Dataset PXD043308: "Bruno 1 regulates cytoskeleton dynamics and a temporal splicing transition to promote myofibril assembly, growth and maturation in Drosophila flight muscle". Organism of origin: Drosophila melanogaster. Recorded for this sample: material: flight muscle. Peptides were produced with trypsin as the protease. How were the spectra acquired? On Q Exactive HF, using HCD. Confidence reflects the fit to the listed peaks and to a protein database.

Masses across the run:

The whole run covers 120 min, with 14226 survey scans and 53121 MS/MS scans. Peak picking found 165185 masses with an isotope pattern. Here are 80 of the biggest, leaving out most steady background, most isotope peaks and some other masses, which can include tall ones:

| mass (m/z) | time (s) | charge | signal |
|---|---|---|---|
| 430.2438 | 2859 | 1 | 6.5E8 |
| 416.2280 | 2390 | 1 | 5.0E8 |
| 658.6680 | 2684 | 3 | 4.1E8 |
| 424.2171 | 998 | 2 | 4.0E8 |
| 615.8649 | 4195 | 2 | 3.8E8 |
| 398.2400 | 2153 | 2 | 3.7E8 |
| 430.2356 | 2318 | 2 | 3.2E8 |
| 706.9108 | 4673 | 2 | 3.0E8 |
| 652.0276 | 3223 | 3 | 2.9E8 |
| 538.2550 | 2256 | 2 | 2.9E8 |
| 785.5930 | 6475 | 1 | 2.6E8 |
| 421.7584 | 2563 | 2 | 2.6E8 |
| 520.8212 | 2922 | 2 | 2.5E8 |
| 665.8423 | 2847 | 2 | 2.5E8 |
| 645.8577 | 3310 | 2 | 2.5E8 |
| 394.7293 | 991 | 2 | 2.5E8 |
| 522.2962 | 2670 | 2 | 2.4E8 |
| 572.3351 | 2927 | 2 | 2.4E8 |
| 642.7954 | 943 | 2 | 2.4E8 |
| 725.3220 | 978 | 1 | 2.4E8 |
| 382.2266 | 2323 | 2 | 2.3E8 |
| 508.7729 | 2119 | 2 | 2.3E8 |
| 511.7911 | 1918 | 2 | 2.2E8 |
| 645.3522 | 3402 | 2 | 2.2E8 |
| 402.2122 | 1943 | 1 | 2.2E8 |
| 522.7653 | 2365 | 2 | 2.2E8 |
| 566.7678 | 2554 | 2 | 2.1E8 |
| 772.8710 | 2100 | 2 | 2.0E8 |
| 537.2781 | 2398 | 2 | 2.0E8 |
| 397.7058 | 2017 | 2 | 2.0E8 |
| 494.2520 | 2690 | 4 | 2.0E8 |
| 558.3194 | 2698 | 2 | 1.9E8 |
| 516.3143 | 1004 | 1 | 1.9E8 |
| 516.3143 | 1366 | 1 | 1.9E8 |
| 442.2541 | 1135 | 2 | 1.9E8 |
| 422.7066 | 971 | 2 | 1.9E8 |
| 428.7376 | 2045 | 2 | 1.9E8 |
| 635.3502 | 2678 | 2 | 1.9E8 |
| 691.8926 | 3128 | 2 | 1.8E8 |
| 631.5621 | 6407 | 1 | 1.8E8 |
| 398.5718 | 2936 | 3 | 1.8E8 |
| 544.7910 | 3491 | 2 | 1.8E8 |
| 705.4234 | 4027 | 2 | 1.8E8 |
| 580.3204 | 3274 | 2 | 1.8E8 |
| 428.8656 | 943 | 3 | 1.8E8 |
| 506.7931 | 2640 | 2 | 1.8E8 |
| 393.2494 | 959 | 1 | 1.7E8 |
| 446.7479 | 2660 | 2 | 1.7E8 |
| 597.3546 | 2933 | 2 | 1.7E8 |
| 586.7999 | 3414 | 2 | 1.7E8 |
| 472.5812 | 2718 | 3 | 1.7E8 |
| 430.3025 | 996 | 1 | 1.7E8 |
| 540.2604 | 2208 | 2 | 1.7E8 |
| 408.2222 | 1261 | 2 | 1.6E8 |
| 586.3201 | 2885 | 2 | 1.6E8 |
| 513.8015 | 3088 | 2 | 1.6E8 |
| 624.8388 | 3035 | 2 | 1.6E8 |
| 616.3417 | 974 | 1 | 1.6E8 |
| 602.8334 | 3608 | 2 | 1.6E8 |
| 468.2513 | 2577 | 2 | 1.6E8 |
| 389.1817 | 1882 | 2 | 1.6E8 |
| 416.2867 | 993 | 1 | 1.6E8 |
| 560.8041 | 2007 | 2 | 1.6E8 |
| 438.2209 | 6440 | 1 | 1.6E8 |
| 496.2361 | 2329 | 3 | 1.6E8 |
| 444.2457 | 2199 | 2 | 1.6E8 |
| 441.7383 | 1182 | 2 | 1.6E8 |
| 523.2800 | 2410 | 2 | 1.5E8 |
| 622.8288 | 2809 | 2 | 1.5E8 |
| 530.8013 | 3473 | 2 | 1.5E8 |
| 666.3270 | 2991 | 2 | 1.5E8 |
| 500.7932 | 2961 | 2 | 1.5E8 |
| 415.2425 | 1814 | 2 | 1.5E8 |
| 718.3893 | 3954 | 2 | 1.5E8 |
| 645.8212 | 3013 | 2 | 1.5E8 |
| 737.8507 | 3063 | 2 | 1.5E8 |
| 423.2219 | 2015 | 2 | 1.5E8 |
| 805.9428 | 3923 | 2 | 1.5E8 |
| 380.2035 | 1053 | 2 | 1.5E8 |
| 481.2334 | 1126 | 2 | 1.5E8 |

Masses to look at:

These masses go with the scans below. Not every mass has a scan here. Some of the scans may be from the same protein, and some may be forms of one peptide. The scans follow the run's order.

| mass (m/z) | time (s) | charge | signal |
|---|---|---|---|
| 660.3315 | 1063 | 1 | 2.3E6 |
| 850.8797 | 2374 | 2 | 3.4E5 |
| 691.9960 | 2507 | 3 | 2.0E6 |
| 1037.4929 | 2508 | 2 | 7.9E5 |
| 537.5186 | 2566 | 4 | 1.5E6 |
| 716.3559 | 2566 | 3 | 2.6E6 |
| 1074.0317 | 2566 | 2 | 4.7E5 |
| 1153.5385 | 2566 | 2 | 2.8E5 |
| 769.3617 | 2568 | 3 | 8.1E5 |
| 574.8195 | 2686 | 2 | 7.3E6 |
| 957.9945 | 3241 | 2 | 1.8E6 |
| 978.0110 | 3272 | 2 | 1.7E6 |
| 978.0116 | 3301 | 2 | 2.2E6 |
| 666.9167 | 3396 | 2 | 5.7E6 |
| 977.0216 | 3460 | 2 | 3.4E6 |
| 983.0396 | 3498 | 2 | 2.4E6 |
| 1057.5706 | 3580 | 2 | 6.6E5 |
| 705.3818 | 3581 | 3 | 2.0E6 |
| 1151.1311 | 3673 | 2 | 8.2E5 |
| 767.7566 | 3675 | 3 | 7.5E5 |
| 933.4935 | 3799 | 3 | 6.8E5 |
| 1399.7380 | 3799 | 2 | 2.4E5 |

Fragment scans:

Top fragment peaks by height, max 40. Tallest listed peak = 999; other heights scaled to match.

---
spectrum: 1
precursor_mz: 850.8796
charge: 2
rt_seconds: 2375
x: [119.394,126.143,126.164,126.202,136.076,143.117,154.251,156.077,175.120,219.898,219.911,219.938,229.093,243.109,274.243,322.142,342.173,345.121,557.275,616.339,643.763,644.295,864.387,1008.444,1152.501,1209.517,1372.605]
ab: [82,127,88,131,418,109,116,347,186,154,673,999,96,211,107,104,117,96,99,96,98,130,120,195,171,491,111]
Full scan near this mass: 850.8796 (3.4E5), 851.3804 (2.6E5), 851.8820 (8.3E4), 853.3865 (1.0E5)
Assigned peaks:
156.08: y1 +H
243.11: y2 +S
342.17: y3 +V
557.28: y6 +SGA
644.30: y7 +S
864.39: y9 +GY
1008.44: y11 +GS
1152.50: y13 +GS
1209.52: y14 +G
143.12: a2
322.14: int(TGY)
136.08: Imm-Y
Peptide call: VATGYGGSGSGYSSGAVSH - 0.99
Source protein: Cuticular protein 76Bd, isoform C (Cpr76Bd, M9PFX4)

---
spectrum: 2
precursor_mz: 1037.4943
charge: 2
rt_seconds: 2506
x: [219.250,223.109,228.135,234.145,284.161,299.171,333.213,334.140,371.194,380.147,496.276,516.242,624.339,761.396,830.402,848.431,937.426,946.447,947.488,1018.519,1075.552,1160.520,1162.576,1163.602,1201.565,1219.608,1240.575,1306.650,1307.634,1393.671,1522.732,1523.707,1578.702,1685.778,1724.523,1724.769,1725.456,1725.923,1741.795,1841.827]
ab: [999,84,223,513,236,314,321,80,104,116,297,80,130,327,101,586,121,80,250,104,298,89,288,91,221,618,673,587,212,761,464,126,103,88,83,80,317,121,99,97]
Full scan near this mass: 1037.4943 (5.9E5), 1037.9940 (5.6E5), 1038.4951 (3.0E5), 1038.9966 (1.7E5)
Assigned peaks:
234.15: y2 +SK
333.21: y3 +V
496.28: y4 +Y
624.34: y5 +Q
761.40: y6 +H
848.43: y7 +S
947.49: y8 +V
1018.52: y9 +A
1075.55: y10 +G
1162.58: y11 +S
1219.61: y12 +G
1306.65: y13 +S
1393.67: y14 +S
1522.73: y15 +E
1685.78: y16 +Y
937.43: y18^2 +TS
1578.70: b16
1741.80: b17 +Y
830.40: y7-H2O
284.16: b3-H2O
371.19: b4-H2O
1724.77: b17-NH3
228.14: int(GAV)
380.15: int(SYE)
Peptide call: LSTSYESSGSGAVSHQYVSK - 0.99
Source protein: Cuticular protein 76Bd, isoform C (Cpr76Bd, M9PFX4)

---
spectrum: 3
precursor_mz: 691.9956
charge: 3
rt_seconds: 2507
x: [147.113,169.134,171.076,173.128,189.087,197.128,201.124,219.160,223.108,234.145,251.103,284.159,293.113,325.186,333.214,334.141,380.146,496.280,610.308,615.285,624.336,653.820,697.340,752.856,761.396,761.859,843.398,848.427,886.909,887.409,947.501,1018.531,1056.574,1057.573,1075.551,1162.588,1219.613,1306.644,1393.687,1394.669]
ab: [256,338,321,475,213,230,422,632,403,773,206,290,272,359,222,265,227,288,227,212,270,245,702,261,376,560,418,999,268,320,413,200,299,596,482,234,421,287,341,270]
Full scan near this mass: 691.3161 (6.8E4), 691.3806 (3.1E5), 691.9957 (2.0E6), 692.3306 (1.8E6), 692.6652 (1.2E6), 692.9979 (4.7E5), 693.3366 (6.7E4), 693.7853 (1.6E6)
Same neutral mass as scan 2, at another charge and at about the same time. The peaks in common include that scan's y7, y8, y9, y10, y11, y12, y13 and y14.
Assigned peaks:
147.11: y1 +K
234.15: y2 +S
333.21: y3 +V
496.28: y4 +Y
624.34: y5 +Q
761.40: y6 +H
848.43: y7 +S
947.50: y8 +V
1018.53: y9 +A
1075.55: y10 +G
1162.59: y11 +S
1219.61: y12 +G
610.31: y12^2
1306.64: y13 +S
653.82: y13^2
1393.69: y14 +S
697.34: y14^2
761.86: y15^2 +E
843.40: y16^2 +Y
886.91: y17^2 +S
201.12: b2 +LS
752.86: y15-H2O^2
284.16: b3-H2O
173.13: a2
171.08: int(ST-H2O)
189.09: int(ST)
223.11: int(SY-CO)
251.10: int(SY)
293.11: int(YE)
380.15: int(SYE)
887.41: y17^2 isotope
Peptide call: LSTSYESSGSGAVSHQYVSK - 0.99
Source protein: Cuticular protein 76Bd, isoform C (Cpr76Bd, M9PFX4)

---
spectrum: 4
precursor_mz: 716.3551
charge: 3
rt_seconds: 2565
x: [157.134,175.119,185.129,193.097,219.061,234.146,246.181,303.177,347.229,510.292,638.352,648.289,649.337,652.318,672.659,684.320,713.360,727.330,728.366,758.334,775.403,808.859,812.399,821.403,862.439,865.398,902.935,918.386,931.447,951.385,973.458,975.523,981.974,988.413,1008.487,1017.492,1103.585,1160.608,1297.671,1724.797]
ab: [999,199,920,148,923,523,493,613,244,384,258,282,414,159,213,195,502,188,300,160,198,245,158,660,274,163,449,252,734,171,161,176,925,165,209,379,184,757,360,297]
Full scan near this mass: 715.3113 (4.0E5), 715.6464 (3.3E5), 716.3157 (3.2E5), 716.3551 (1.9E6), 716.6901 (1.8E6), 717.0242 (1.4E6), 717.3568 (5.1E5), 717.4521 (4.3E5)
Assigned peaks:
234.15: y2 +SK
347.23: y3 +I
510.29: y4 +Y
638.35: y5 +Q
775.40: y6 +H
862.44: y7 +S
975.52: y8 +L
1103.59: y10 +GA
1160.61: y11 +G
1297.67: y12 +H
649.34: y12^2
728.37: y14^2 +SA
821.40: y16^2 +GE
902.94: y17^2 +Y
931.45: y18^2 +G
981.97: y19^2 +T
1017.49: y20^2 +A
185.13: b2 +IA
812.40: y16-H2O^2
973.46: y19-NH3^2
1008.49: y20-H2O^2
157.13: a2
Peptide call: IATGYGESAHGGALSHQYISK - 0.99
Source protein: Cuticular protein 76Bd, isoform C (Cpr76Bd, M9PFX4)

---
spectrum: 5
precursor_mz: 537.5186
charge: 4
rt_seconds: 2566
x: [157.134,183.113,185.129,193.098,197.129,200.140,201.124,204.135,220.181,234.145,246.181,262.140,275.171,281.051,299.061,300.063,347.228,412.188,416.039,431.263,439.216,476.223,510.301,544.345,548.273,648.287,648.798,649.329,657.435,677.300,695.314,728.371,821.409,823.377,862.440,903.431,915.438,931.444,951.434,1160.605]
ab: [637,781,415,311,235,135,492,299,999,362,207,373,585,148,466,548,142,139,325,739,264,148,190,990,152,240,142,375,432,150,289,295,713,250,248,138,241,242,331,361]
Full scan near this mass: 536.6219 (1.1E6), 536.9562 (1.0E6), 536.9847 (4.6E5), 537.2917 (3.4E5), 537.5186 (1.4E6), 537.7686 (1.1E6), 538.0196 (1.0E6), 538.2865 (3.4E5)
The same neutral mass as scan 4, in a different charge state and at about the same time. The peaks in common include scan 4's y2, y3, y7, y11, y12^2, y14^2, y16^2 and y18^2.
Assigned peaks:
234.15: y2 +SK
347.23: y3 +I
862.44: y7
1160.61: y11
649.33: y12^2 +H
728.37: y14^2 +SA
821.41: y16^2 +GE
931.44: y18^2 +GY
185.13: b2 +IA
157.13: a2
Peptide call: IATGYGESAHGGALSHQYISK - 0.99
Source protein: Cuticular protein 76Bd, isoform C (Cpr76Bd, M9PFX4)

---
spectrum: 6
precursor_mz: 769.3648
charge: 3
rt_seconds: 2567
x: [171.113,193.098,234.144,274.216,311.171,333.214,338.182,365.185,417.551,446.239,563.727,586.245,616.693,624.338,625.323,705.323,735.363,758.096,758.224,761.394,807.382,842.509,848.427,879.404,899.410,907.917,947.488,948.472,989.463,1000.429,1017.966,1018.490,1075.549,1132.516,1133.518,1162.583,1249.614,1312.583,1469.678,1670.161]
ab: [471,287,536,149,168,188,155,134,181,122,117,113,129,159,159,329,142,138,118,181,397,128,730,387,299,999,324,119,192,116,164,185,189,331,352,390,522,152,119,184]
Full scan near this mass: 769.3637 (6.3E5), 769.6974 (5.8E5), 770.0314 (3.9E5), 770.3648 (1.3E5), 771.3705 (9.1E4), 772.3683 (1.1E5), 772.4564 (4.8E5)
Against scan 1, the neutral mass is about 605.33 Da heavier. Moved by the same mass: that scan's y1 to 761.39 (y6 here), y2 to 848.43 (y7 here), y3 to 947.49 (y8 here), y6 to 1162.58 (y11 here), y7 to 1249.61 (y12 here).
Assigned peaks:
234.14: y2 +SK
333.21: y3 +V
624.34: y5 +QY
761.39: y6 +H
848.43: y7 +S
947.49: y8 +V
1075.55: y10 +GA
1162.58: y11 +S
1249.61: y12 +S
625.32: y12^2
1469.68: y14 +GY
735.36: y14^2
807.38: y16^2 +GS
879.40: y18^2 +GS
907.92: y19^2 +G
989.46: y20^2 +Y
1017.97: y21^2 +G
171.11: b2 +VA
899.41: y19-NH3^2
311.17: b4-H2O
Peptide call: VATGYGGSGSGYSSGAVSHQYVSK - 0.99
Source protein: Cuticular protein 76Bd, isoform C (Cpr76Bd, M9PFX4)

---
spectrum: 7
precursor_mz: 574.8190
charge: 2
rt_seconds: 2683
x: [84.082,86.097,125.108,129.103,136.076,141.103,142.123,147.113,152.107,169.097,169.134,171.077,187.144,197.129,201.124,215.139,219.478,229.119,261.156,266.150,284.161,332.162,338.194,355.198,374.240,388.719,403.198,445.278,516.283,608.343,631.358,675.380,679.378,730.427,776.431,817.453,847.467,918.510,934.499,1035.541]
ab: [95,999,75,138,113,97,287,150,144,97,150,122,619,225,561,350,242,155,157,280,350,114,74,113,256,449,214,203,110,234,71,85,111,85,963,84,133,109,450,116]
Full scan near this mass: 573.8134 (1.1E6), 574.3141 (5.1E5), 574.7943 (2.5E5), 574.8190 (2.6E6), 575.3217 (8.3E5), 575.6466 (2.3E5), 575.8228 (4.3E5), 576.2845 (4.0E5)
Assigned peaks:
147.11: y1 +K
261.16: y3 +GG
374.24: y4 +L
445.28: y5 +A
608.34: y6 +Y
679.38: y7 +A
776.43: y8 +P
388.72: y8^2
847.47: y9 +A
934.50: y10 +S
1035.54: y11 +T
215.14: b2 +LT
129.10: y1-H2O
197.13: b2-H2O
284.16: b3-H2O
355.20: b4-H2O
187.14: a2
141.10: int(AP-CO)
169.10: int(AP)
332.16: int(PAY)
403.20: int(APAY)
516.28: int(PAYAL)
84.08: Imm-K-NH3
86.10: Imm-L/I
136.08: Imm-Y
Peptide call: LTSAPAYALGGK - 0.99
Source protein: Cuticular protein 76Bd, isoform C (Cpr76Bd, M9PFX4)

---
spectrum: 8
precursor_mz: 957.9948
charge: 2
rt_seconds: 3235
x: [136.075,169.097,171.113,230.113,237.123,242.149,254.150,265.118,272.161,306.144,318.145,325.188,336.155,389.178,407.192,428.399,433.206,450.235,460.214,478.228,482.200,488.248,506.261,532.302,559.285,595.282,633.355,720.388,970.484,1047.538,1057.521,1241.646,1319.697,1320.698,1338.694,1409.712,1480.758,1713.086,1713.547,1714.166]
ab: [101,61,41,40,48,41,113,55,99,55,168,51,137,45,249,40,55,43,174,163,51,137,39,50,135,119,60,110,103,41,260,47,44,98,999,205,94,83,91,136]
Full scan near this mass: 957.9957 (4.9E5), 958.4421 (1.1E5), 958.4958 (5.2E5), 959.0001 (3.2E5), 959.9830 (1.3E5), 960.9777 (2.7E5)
Assigned peaks:
532.30: y6
633.36: y7 +T
720.39: y8 +S
970.48: y10 +SY
1057.52: y11 +S
1241.65: y13 +AI
1338.69: y14 +P
1409.71: y15 +A
1480.76: y16 +A
171.11: b2 +VA
272.16: b3 +T
506.26: b5 +YA
1320.70: y14-H2O
254.15: b3-H2O
488.25: b5-H2O
559.29: b6-H2O
169.10: int(AP)
230.11: int(TGA)
237.12: int(TY-CO)
242.15: int(AGI)
265.12: int(TY)
306.14: int(YAA)
318.15: int(ATY-H2O)
336.16: int(ATY)
407.19: int(ATYA)
136.08: Imm-Y
Peptide call: VATYAAPAISSYSTGAGISK - 0.99
Source protein: Cuticular protein 76Bd, isoform C (Cpr76Bd, M9PFX4)

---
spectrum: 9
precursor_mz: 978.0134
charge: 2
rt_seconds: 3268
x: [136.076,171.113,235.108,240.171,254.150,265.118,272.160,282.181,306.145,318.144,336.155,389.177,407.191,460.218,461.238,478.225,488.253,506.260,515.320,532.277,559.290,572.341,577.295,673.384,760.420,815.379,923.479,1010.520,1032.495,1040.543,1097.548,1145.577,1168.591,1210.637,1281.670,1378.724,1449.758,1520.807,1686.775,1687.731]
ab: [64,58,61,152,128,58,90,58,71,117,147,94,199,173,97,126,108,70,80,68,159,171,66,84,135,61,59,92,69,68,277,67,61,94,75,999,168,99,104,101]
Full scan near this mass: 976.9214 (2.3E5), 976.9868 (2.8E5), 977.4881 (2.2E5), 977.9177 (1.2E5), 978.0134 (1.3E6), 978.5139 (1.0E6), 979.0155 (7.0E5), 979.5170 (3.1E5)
Assigned peaks:
515.32: y5
572.34: y6 +G
673.38: y7 +T
760.42: y8 +S
923.48: y9 +Y
1010.52: y10 +S
1097.55: y11 +S
1210.64: y12 +I
1281.67: y13 +A
1378.72: y14 +P
1449.76: y15 +A
1520.81: y16 +A
171.11: b2 +VA
272.16: b3 +T
506.26: b5 +YA
577.30: b6 +A
254.15: b3-H2O
488.25: b5-H2O
559.29: b6-H2O
235.11: int(YA)
265.12: int(TY)
282.18: int(PAI)
306.15: int(YAA)
318.14: int(ATY-H2O)
336.16: int(ATY)
407.19: int(ATYA)
136.08: Imm-Y
Peptide call: VATYAAPAISSYSTGPAISK - 0.99
Source protein: Cuticular protein 76Bd, isoform C (Cpr76Bd, M9PFX4)

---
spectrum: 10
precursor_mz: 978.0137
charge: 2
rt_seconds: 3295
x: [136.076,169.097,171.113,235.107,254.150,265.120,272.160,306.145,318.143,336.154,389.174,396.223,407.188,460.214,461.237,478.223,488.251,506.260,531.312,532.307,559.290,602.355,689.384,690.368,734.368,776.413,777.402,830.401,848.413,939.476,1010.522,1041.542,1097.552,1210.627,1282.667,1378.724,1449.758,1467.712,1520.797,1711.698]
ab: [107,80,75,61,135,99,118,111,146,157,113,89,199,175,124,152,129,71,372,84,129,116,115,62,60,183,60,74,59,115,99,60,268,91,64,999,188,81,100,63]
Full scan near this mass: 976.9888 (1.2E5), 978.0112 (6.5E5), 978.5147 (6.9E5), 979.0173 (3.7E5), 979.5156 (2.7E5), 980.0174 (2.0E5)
The same precursor as scan 9 and at about the same time. Shared peaks include that scan's b3, b5, y10, y11, y12, y14, y15 and y16.
Assigned peaks:
1010.52: y10
1097.55: y11 +S
1210.63: y12 +I
1378.72: y14 +PA
1449.76: y15 +A
1520.80: y16 +A
171.11: b2 +VA
272.16: b3 +T
506.26: b5 +YA
254.15: b3-H2O
488.25: b5-H2O
559.29: b6-H2O
169.10: int(AP)
235.11: int(YA)
265.12: int(TY)
306.15: int(YAA)
318.14: int(ATY-H2O)
336.15: int(ATY)
136.08: Imm-Y
Peptide call: VATYAAPAISSYSTGPAISK - 0.90
Source protein: Cuticular protein 76Bd, isoform C (Cpr76Bd, M9PFX4)

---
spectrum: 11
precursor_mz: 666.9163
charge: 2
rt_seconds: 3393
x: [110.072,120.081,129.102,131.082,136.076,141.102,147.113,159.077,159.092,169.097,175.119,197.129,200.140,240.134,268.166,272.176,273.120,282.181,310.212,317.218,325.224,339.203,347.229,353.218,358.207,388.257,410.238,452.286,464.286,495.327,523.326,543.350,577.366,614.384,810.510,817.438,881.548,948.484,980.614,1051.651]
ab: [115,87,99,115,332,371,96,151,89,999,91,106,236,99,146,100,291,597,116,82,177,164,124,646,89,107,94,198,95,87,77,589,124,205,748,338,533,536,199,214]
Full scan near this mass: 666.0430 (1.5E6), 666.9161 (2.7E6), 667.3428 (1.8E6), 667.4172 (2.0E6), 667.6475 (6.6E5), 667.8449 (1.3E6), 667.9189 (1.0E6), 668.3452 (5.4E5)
Assigned peaks:
147.11: y1 +K
347.23: y3 +LS
543.35: y5 +PV
614.38: y6 +A
810.51: y8 +PV
881.55: y9 +A
980.61: y10 +V
1051.65: y11 +A
169.10: b2 +PA
282.18: b3 +I
353.22: b4 +A
452.29: b5 +V
523.33: b6 +A
129.10: y1-H2O
141.10: a2
325.22: a4
495.33: a6
197.13: int(PV)
268.17: int(VAP)
310.21: int(PVL)
339.20: int(AVAP)
464.29: int(PVAPV)
Peptide call: PAIAVAPVAPVLSK - 0.99
Source protein: Cuticular protein 76Bd, isoform C (Cpr76Bd, M9PFX4)

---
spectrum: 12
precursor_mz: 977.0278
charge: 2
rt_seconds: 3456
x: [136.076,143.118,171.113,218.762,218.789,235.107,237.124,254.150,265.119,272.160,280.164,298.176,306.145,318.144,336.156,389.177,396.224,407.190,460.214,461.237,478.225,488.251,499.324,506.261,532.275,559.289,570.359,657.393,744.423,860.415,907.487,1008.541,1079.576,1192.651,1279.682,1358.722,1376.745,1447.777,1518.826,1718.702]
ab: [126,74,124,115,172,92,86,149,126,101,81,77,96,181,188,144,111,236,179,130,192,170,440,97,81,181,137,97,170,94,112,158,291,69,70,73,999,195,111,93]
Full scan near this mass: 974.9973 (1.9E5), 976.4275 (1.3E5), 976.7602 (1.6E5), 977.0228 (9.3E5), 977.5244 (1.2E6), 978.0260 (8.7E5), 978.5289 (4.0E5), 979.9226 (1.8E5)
Assigned peaks:
499.32: y5
570.36: y6 +A
657.39: y7 +S
744.42: y8 +S
907.49: y9 +Y
1008.54: y10 +T
1079.58: y11 +A
1192.65: y12 +I
1279.68: y13 +S
1376.75: y14 +P
1447.78: y15 +A
1518.83: y16 +A
171.11: b2 +VA
272.16: b3 +T
506.26: b5 +YA
1358.72: y14-H2O
254.15: b3-H2O
488.25: b5-H2O
559.29: b6-H2O
143.12: a2
235.11: int(YA)
237.12: int(TY-CO)
265.12: int(TY)
280.16: int(PSI-H2O)
298.18: int(PSI)
306.15: int(YAA)
318.14: int(ATY-H2O)
336.16: int(ATY)
407.19: int(ATYA)
136.08: Imm-Y
Peptide call: VATYAAPSIATYSSAPALAK - 0.90
Source protein: Cuticular protein 76Bd, isoform C (Cpr76Bd, M9PFX4)

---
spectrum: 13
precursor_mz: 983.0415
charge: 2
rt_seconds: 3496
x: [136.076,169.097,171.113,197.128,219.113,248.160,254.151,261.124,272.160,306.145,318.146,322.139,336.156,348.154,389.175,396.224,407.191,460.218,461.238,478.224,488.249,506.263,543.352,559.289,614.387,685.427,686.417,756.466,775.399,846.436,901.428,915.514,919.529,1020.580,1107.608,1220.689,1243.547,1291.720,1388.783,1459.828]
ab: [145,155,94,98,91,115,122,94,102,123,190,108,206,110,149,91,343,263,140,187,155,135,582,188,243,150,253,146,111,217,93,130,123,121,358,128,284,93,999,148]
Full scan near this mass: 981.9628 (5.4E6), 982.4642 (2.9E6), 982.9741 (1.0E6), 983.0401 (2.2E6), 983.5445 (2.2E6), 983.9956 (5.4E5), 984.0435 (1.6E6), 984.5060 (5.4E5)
Assigned peaks:
248.16: y2 +TK
543.35: y5 +PVV
614.39: y6 +A
685.43: y7 +A
756.47: y8 +A
919.53: y9 +Y
1020.58: y10 +T
1107.61: y11 +S
1220.69: y12 +I
1291.72: y13 +A
1388.78: y14 +P
1459.83: y15 +A
171.11: b2 +VA
272.16: b3 +T
506.26: b5 +YA
254.15: b3-H2O
488.25: b5-H2O
559.29: b6-H2O
169.10: int(AP)
197.13: int(PV)
306.15: int(YAA)
318.15: int(ATY-H2O)
336.16: int(ATY)
407.19: int(ATYA)
136.08: Imm-Y
Peptide call: VATYAAPAISTYAAAPVVTK - 0.99
Source protein: Cuticular protein 76Bd, isoform C (Cpr76Bd, M9PFX4)

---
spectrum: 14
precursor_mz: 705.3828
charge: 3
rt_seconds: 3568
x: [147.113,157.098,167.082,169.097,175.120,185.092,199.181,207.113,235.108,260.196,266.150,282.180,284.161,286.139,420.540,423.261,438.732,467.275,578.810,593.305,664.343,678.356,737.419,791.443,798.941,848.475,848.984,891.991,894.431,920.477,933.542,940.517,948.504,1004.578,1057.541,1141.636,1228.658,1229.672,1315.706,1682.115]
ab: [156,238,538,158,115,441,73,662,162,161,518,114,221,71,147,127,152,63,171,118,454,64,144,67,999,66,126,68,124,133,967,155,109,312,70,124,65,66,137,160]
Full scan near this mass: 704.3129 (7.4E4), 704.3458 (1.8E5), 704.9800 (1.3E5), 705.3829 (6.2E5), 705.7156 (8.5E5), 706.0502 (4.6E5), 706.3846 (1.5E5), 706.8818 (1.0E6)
Assigned peaks:
147.11: y1 +K
260.20: y2 +L
423.26: y3 +Y
737.42: y7
933.54: y9 +PV
467.28: y9^2
1004.58: y10 +A
1141.64: y11 +H
1228.66: y12 +S
1315.71: y13 +S
798.94: y16^2 +PAL
848.48: y17^2 +V
891.99: y18^2 +S
940.52: y19^2 +P
235.11: b2 +YA
207.11: a2
157.10: int(PS-CO)
167.08: int(PS-H2O)
169.10: int(AP)
185.09: int(PS)
266.15: int(PSV-H2O)
282.18: int(PAL)
284.16: int(PSV)
593.31: int(PALSSH)
1229.67: y12 isotope
Peptide call: YAPSVPALSSHAPVAATAYLK - 0.99
Source protein: Cuticular protein 76Bd, isoform C (Cpr76Bd, M9PFX4)

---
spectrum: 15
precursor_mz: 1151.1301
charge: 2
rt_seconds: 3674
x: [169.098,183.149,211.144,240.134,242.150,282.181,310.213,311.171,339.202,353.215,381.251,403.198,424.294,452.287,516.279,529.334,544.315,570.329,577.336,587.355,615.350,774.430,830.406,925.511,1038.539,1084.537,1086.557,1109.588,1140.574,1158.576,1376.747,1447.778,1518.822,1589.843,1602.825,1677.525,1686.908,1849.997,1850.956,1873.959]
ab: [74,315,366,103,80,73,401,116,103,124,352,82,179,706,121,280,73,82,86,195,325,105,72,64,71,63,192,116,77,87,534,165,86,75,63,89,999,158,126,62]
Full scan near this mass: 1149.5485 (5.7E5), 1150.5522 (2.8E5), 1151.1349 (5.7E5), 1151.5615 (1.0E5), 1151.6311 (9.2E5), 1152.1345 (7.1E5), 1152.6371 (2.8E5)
Assigned peaks:
529.33: y5
774.43: y8 +SSA
1038.54: y10 +TY
1109.59: y11 +A
1376.75: y14 +PAV
1447.78: y15 +A
1518.82: y16 +A
1589.84: y17 +A
1686.91: y18 +P
1850.00: y19 +Y
211.14: b2 +PI
310.21: b3 +V
381.25: b4 +A
452.29: b5 +A
615.35: b6 +Y
925.51: b10
183.15: a2
424.29: a5
587.36: a6
169.10: int(PA)
240.13: int(PAA)
242.15: int(VAA)
282.18: int(PAI)
311.17: int(PAAA)
339.20: int(APAV)
353.22: int(APAI)
403.20: int(AAYP)
Peptide call: PIVAAYPAAAPAVATYSSAPAITK - 0.99
Source protein: Cuticular protein 76Bd, isoform C (Cpr76Bd, M9PFX4)

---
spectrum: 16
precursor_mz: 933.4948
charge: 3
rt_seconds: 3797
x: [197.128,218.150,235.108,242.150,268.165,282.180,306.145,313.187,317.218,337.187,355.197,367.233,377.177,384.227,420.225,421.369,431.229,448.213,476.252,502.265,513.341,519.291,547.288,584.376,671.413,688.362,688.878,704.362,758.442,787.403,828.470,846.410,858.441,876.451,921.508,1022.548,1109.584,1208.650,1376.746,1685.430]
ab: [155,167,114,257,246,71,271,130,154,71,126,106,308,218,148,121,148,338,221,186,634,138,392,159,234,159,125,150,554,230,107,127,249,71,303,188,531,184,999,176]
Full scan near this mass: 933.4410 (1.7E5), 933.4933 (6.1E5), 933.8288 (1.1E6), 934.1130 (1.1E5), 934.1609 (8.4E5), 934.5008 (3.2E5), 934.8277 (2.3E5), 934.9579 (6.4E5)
Assigned peaks:
218.15: y2 +AK
317.22: y3 +V
513.34: y5 +PV
584.38: y6 +A
671.41: y7 +S
758.44: y8 +S
921.51: y9 +Y
1022.55: y10 +T
1109.58: y11 +S
1208.65: y12 +V
1376.75: y14 +PA
688.88: y14^2
242.15: b3 +VAA
476.25: b5 +YA
547.29: b6 +A
828.47: b9 +PAI
519.29: a6
197.13: int(PV)
235.11: int(AY)
268.17: int(PAV)
282.18: int(PAI)
306.15: int(AAY)
355.20: int(PAVS)
367.23: int(APVV)
Peptide call: VAAYAAPAISTYATAPAVSTYSSAPVVAK - 0.99
Source protein: Cuticular protein 76Bd, isoform C (Cpr76Bd, M9PFX4)

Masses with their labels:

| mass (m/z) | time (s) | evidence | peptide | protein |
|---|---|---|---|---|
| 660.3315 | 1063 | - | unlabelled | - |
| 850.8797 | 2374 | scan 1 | VATGYGGSGSGYSSGAVSH | Cpr76Bd |
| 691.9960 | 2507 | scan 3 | LSTSYESSGSGAVSHQYVSK | Cpr76Bd |
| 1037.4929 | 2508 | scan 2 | LSTSYESSGSGAVSHQYVSK | Cpr76Bd |
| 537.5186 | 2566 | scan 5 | IATGYGESAHGGALSHQYISK | Cpr76Bd |
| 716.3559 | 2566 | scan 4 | IATGYGESAHGGALSHQYISK | Cpr76Bd |
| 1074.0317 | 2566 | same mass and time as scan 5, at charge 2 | IATGYGESAHGGALSHQYISK | Cpr76Bd |
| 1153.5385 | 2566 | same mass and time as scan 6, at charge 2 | VATGYGGSGSGYSSGAVSHQYVSK | Cpr76Bd |
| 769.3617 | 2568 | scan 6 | VATGYGGSGSGYSSGAVSHQYVSK | Cpr76Bd |
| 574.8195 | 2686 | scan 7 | LTSAPAYALGGK | Cpr76Bd |
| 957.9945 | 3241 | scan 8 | VATYAAPAISSYSTGAGISK | Cpr76Bd |
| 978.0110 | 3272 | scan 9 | VATYAAPAISSYSTGPAISK | Cpr76Bd |
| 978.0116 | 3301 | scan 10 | VATYAAPAISSYSTGPAISK | Cpr76Bd |
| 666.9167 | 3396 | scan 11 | PAIAVAPVAPVLSK | Cpr76Bd |
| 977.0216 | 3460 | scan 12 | VATYAAPSIATYSSAPALAK | Cpr76Bd |
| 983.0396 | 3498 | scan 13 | VATYAAPAISTYAAAPVVTK | Cpr76Bd |
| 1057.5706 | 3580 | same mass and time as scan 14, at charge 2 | YAPSVPALSSHAPVAATAYLK | Cpr76Bd |
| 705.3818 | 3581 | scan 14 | YAPSVPALSSHAPVAATAYLK | Cpr76Bd |
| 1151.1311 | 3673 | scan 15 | PIVAAYPAAAPAVATYSSAPAITK | Cpr76Bd |
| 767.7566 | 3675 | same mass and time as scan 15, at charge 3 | PIVAAYPAAAPAVATYSSAPAITK | Cpr76Bd |
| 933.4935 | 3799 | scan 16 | VAAYAAPAISTYATAPAVSTYSSAPVVAK | Cpr76Bd |
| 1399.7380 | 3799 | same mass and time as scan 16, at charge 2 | VAAYAAPAISTYATAPAVSTYSSAPVVAK | Cpr76Bd |

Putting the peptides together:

- Scans 1, 2, 3, 4, 5, 6, 7, 8, 9, 10, 11, 12, 13, 14, 15 and 16: 13 peptides of Cuticular protein 76Bd, isoform C (Cpr76Bd, M9PFX4). These scans cover residues 406-425, 472-515, 594-613, 630-673, 679-707, 765-799, 843-862, 1013-1024 and 1109-1129 of its 1231 residues.